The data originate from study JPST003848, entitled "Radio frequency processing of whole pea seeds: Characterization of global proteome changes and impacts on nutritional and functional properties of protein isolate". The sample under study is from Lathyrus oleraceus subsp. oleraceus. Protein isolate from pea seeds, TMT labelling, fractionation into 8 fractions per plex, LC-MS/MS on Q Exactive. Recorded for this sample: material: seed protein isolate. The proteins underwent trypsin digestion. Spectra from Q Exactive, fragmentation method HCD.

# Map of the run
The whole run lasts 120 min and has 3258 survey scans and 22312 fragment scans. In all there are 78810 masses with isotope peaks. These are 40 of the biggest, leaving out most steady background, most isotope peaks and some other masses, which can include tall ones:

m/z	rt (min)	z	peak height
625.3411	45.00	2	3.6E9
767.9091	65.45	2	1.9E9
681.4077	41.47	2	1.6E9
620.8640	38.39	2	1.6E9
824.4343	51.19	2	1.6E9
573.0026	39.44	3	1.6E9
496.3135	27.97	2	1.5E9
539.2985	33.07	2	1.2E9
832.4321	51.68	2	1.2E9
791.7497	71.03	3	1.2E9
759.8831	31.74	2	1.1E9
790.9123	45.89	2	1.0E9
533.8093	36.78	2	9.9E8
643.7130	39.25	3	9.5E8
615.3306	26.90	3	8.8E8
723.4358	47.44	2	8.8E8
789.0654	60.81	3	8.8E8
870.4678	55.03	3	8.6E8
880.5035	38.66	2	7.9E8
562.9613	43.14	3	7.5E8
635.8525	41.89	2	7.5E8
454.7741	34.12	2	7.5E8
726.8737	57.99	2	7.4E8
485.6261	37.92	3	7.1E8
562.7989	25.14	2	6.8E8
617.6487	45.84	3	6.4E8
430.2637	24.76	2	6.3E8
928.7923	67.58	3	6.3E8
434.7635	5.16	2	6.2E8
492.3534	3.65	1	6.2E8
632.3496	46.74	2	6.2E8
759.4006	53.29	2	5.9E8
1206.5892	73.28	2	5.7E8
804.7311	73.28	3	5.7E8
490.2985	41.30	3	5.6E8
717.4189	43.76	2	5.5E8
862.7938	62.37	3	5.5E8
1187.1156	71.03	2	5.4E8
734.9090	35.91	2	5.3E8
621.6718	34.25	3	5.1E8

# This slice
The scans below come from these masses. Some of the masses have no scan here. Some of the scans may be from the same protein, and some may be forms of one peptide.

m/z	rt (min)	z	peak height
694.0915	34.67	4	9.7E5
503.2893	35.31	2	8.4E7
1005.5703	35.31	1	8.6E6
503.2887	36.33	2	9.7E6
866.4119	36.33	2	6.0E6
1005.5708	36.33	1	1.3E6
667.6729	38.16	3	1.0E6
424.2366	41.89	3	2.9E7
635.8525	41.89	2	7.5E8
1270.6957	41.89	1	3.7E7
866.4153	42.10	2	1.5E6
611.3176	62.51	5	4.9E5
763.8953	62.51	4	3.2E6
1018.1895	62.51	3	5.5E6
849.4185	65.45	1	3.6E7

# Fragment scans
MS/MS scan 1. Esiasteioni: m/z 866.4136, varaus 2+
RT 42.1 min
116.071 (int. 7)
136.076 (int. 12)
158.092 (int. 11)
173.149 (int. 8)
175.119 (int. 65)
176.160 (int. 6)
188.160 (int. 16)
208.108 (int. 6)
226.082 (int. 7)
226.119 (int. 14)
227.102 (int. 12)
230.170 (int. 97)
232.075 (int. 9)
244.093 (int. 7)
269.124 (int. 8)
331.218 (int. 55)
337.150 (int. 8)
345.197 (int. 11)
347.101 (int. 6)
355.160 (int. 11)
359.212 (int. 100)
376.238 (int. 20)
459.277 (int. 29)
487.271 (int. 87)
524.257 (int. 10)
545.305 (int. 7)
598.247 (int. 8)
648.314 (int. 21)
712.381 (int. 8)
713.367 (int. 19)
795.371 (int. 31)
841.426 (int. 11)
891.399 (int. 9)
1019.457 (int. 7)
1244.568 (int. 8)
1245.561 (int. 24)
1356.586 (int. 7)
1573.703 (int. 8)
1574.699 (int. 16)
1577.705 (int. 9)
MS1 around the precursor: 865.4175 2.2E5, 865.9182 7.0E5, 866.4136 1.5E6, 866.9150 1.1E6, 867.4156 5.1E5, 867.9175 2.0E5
Possible sequences:
* (+229.16)-EQPEQNECQLER, 99%
Marked peaks:
175.119: y1 +R
545.305: y4 +QLE
648.314: y5 +C
891.399: y7 +NE
1019.457: y8 +Q
1245.561: y10 +PE
359.212: b1 +(+229.16)-E
487.271: b2 +Q
713.367: b4 +PE
841.426: b5 +Q
158.092: y1-17
1356.586: y11-17
331.218: a1
459.277: a2
226.082: internal-NE-18
226.119: internal-QP
227.102: internal-PE
232.075: internal-CQ
244.093: internal-NE
337.150: internal-QPE-18
347.101: internal-NEC
355.160: internal-QPE
598.247: internal-PEQNE
230.170: intact tag

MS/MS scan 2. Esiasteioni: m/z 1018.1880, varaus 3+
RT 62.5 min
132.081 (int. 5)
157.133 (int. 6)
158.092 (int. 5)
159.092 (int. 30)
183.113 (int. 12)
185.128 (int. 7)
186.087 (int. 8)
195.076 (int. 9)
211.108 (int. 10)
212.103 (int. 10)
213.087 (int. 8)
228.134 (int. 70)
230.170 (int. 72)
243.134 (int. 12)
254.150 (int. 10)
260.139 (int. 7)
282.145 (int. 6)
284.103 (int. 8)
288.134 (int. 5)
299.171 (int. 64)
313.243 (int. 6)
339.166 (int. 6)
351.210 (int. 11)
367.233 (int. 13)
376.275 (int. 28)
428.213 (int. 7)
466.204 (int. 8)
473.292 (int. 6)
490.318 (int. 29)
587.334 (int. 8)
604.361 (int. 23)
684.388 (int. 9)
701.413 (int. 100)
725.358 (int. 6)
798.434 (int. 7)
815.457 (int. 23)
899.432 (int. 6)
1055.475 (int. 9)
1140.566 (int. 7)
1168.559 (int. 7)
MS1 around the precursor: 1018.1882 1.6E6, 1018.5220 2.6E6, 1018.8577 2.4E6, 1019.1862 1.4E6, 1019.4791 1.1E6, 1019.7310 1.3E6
Possible sequences:
* LNALEPDNRIESEGGLIETWNPNNK(+229.16), 90%
Marked peaks:
376.275: y1 +K(+229.16)
490.318: y2 +N
604.361: y3 +N
701.413: y4 +P
351.210: y4^2+
815.457: y5 +N
228.134: b2 +LN
299.171: b3 +A
473.292: y2-17
587.334: y3-17
684.388: y4-17
798.434: y5-17
211.108: b2-17
282.145: b3-17
157.133: internal-AL-28
158.092: internal-NA-28
185.128: internal-AL
186.087: internal-NA
212.103: internal-NP
213.087: internal-PD
243.134: internal-LE
260.139: internal-TW-28
288.134: internal-TW
428.213: internal-NALE
725.358: internal-PDNRIE
159.092: immonium W
230.170: intact tag

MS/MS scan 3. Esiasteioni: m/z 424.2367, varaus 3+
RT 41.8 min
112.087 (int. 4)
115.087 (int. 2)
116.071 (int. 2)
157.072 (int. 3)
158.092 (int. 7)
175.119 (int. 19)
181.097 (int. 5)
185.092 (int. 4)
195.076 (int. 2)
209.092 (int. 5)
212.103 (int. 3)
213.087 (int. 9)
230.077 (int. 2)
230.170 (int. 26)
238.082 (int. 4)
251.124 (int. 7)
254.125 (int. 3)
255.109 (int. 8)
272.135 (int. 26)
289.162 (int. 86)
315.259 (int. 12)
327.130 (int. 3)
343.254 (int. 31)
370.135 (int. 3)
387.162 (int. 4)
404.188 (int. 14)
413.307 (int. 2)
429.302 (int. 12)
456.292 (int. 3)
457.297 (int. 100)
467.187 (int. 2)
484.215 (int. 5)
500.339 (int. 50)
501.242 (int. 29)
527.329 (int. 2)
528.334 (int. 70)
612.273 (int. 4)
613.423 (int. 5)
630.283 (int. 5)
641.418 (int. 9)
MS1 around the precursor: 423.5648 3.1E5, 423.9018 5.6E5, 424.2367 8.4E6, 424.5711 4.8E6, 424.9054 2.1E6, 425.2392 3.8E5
Possible sequences:
* (+229.16)-LNALEPDNR, 99%
Marked peaks:
175.119: y1 +R
289.162: y2 +N
404.188: y3 +D
501.242: y4 +P
251.124: y4^2+
630.283: y5 +E
343.254: b1 +(+229.16)-L
457.297: b2 +N
528.334: b3 +A
641.418: b4 +L
158.092: y1-17
272.135: y2-17
387.162: y3-17
484.215: y4-17
612.273: y5-18
315.259: a1
429.302: a2
500.339: a3
613.423: a4
185.092: internal-PD-28
213.087: internal-PD
230.077: internal-DN
327.130: internal-PDN
112.087: immonium R-17
230.170: intact tag

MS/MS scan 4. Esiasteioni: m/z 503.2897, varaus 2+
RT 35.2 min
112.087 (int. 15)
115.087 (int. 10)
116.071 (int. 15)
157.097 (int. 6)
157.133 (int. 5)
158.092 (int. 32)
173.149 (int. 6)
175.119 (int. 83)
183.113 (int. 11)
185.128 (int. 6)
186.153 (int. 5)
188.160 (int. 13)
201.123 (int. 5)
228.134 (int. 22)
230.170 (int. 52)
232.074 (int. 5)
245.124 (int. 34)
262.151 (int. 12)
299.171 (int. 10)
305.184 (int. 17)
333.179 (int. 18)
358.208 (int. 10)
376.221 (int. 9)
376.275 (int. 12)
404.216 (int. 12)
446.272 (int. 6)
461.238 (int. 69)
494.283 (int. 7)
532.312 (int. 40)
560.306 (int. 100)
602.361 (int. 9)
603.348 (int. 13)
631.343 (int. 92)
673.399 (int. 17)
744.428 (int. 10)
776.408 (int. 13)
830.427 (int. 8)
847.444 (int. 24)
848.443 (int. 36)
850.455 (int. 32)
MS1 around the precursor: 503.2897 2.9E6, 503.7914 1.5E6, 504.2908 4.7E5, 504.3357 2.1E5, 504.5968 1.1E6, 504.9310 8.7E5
Possible sequences:
* (+229.16)-CAGVALSR, 99%
Marked peaks:
175.119: y1 +R
262.151: y2 +S
446.272: y4 +AL
602.361: y6 +GV
673.399: y7 +A
333.179: b1 +(+229.16)-C
404.216: b2 +A
461.238: b3 +G
560.306: b4 +V
631.343: b5 +A
744.428: b6 +L
158.092: y1-17
245.124: y2-17
358.208: y3-17
305.184: a1
376.221: a2
532.312: a4
603.348: a5
494.283: parent-18^2+
157.097: internal-GV
157.133: internal-AL-28
183.113: internal-LS-18
185.128: internal-AL
201.123: internal-LS
228.134: internal-AGV
299.171: internal-AGVA
112.087: immonium R-17
230.170: intact tag

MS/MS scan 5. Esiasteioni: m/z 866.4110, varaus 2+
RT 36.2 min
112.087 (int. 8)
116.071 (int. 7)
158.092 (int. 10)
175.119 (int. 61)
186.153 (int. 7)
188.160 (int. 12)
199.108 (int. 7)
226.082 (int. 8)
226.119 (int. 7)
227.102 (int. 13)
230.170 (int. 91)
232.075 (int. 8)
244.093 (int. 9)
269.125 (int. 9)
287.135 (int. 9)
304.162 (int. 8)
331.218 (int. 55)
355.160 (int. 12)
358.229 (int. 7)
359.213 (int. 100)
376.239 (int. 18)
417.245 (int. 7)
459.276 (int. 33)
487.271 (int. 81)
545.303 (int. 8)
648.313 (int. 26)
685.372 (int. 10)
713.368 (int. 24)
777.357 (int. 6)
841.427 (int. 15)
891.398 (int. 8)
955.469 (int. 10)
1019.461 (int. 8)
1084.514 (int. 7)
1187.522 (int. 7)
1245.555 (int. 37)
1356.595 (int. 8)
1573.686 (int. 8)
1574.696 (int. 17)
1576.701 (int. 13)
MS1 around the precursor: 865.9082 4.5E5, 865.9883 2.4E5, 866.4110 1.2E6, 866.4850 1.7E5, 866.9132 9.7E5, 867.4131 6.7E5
Same precursor as scan 1, but 6 min earlier. The peaks in common include that scan's b4, b5, y1, y4, y5, y7, y8 and y10.
Possible sequences:
* (+229.16)-EQPEQNECQLER, 99%
Marked peaks:
175.119: y1 +R
304.162: y2 +E
417.245: y3 +L
545.303: y4 +Q
648.313: y5 +C
777.357: y6 +E
891.398: y7 +N
1019.461: y8 +Q
1245.555: y10 +PE
359.213: b1 +(+229.16)-E
487.271: b2 +Q
713.368: b4 +PE
841.427: b5 +Q
955.469: b6 +N
1084.514: b7 +E
1187.522: b8 +C
158.092: y1-17
287.135: y2-17
1356.595: y11-17
331.218: a1
459.276: a2
685.372: a4
199.108: internal-PE-28
226.082: internal-NE-18
226.119: internal-QP
227.102: internal-PE
232.075: internal-CQ
244.093: internal-NE
355.160: internal-QPE
112.087: immonium R-17
230.170: intact tag

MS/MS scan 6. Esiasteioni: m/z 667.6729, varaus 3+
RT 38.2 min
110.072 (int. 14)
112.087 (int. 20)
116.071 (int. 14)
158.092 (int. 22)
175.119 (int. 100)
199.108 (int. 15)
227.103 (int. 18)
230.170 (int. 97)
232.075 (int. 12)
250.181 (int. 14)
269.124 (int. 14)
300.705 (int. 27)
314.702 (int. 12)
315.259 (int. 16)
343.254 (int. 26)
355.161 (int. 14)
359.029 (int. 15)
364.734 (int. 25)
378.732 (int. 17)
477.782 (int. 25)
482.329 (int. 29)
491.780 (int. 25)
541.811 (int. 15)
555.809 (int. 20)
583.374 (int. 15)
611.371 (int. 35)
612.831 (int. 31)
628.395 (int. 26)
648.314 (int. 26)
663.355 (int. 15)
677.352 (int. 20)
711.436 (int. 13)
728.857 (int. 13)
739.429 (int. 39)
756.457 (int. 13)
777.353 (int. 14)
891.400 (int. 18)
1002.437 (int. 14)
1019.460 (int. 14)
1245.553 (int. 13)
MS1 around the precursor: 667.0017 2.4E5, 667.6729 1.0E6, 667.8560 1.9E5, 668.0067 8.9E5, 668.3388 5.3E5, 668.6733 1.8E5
Compared with scan 1, the neutral mass is about 269.18 Da heavier. Shared peaks include that scan's y1, y5, y7, y8 and y10. Moved by the same mass: scan 1's b1 to 628.395 (b3 here), b2 to 756.457 (b4 here).
Possible sequences:
* (+229.16)-LREQPEQNECQLER, 99%
Marked peaks:
175.119: y1 +R
648.314: y5
777.353: y6 +E
891.400: y7 +N
1019.460: y8 +Q
1245.553: y10 +PE
343.254: b1 +(+229.16)-L
250.181: b2^2+ +R
628.395: b3 +E
314.702: b3^2+
756.457: b4 +Q
378.732: b4^2+
491.780: b6^2+ +PE
555.809: b7^2+ +Q
612.831: b8^2+ +N
677.352: b9^2+ +E
728.857: b10^2+ +C
158.092: y1-17
1002.437: y8-17
482.329: b2-17
611.371: b3-17
739.429: b4-17
315.259: a1
199.108: internal-PE-28
227.103: internal-PE
232.075: internal-CQ
355.161: internal-EQP
112.087: immonium R-17
230.170: intact tag

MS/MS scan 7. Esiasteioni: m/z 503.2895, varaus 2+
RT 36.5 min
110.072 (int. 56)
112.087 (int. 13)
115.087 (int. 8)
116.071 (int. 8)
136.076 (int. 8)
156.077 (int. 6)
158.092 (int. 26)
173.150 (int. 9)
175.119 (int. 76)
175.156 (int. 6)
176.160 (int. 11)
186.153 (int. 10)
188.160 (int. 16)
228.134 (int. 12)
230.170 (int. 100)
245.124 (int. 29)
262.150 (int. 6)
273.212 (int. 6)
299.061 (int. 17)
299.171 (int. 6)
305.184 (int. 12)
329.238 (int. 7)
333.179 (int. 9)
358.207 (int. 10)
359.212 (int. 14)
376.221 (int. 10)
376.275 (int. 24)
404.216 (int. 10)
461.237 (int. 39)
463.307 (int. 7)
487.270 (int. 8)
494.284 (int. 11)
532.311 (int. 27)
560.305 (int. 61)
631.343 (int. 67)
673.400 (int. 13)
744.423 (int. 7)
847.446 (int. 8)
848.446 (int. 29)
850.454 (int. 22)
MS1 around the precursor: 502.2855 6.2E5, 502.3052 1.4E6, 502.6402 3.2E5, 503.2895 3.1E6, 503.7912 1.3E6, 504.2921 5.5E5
The same precursor as scan 4. The peaks in common include that scan's b2, b3, b4, b5, b6, y1, y2 and y7.
Possible sequences:
* (+229.16)-CAGVALSR, 99%
Marked peaks:
175.119: y1 +R
262.150: y2 +S
673.400: y7
333.179: b1 +(+229.16)-C
404.216: b2 +A
461.237: b3 +G
560.305: b4 +V
631.343: b5 +A
744.423: b6 +L
158.092: y1-17
245.124: y2-17
358.207: y3-17
305.184: a1
376.221: a2
532.311: a4
494.284: parent-18^2+
228.134: internal-AGV
299.171: internal-AGVA
112.087: immonium R-17
230.170: intact tag

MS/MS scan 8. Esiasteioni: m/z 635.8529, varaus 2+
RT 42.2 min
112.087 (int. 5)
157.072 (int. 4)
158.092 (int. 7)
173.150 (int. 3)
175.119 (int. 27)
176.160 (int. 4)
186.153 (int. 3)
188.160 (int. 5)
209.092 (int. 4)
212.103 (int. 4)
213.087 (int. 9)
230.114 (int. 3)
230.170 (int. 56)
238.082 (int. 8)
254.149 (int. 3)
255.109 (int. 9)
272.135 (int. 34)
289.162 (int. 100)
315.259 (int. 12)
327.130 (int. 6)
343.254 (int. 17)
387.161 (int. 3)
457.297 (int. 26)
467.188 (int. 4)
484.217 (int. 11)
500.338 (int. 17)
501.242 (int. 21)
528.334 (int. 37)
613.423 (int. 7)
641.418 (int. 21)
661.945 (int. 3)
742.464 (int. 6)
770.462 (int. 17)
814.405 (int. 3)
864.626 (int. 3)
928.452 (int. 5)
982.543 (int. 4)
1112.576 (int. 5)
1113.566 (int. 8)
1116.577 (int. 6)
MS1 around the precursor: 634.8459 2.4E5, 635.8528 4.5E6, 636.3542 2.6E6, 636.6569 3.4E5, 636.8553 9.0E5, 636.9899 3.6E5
Same neutral mass as scan 3, in a different charge state and at about the same time. The peaks in common include that scan's b1, b2, b3, b4, y1, y2 and y4.
Possible sequences:
* (+229.16)-LNALEPDNR, 99%
Marked peaks:
175.119: y1 +R
289.162: y2 +N
501.242: y4 +PD
814.405: y7 +ALE
928.452: y8 +N
343.254: b1 +(+229.16)-L
457.297: b2 +N
528.334: b3 +A
641.418: b4 +L
770.462: b5 +E
982.543: b7 +PD
158.092: y1-17
272.135: y2-17
387.161: y3-17
484.217: y4-17
315.259: a1
500.338: a3
613.423: a4
742.464: a5
213.087: internal-PD
327.130: internal-PDN
112.087: immonium R-17
230.170: intact tag

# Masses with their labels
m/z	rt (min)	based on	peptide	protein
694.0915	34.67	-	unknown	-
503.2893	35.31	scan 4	(+229.16)-CAGVALSR	LEGA2 (or a close relative)
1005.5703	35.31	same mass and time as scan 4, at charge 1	(+229.16)-CAGVALSR	LEGA2 (or a close relative)
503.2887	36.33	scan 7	(+229.16)-CAGVALSR	LEGA2 (or a close relative)
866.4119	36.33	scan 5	(+229.16)-EQPEQNECQLER	LEGA2
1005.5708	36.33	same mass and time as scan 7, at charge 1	(+229.16)-CAGVALSR	LEGA2 (or a close relative)
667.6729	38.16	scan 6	(+229.16)-LREQPEQNECQLER	LEGA2
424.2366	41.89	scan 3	(+229.16)-LNALEPDNR	LEGA2
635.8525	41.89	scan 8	(+229.16)-LNALEPDNR	LEGA2
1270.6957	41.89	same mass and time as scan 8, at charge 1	(+229.16)-LNALEPDNR	LEGA2
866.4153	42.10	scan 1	(+229.16)-EQPEQNECQLER	LEGA2
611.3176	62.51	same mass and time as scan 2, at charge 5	LNALEPDNRIESEGGLIETWNPNNK(+229.16)	LEGA2
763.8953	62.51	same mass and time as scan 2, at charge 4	LNALEPDNRIESEGGLIETWNPNNK(+229.16)	LEGA2
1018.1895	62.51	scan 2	LNALEPDNRIESEGGLIETWNPNNK(+229.16)	LEGA2
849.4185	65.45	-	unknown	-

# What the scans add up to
- Scans 1, 2, 3, 4, 5, 6, 7 and 8: 5 peptides of Legumin A2 (LEGA2, P15838). These scans cover residues 23-61 and 65-72 of its 520 residues. 1 of the peptides could also come from a close relative.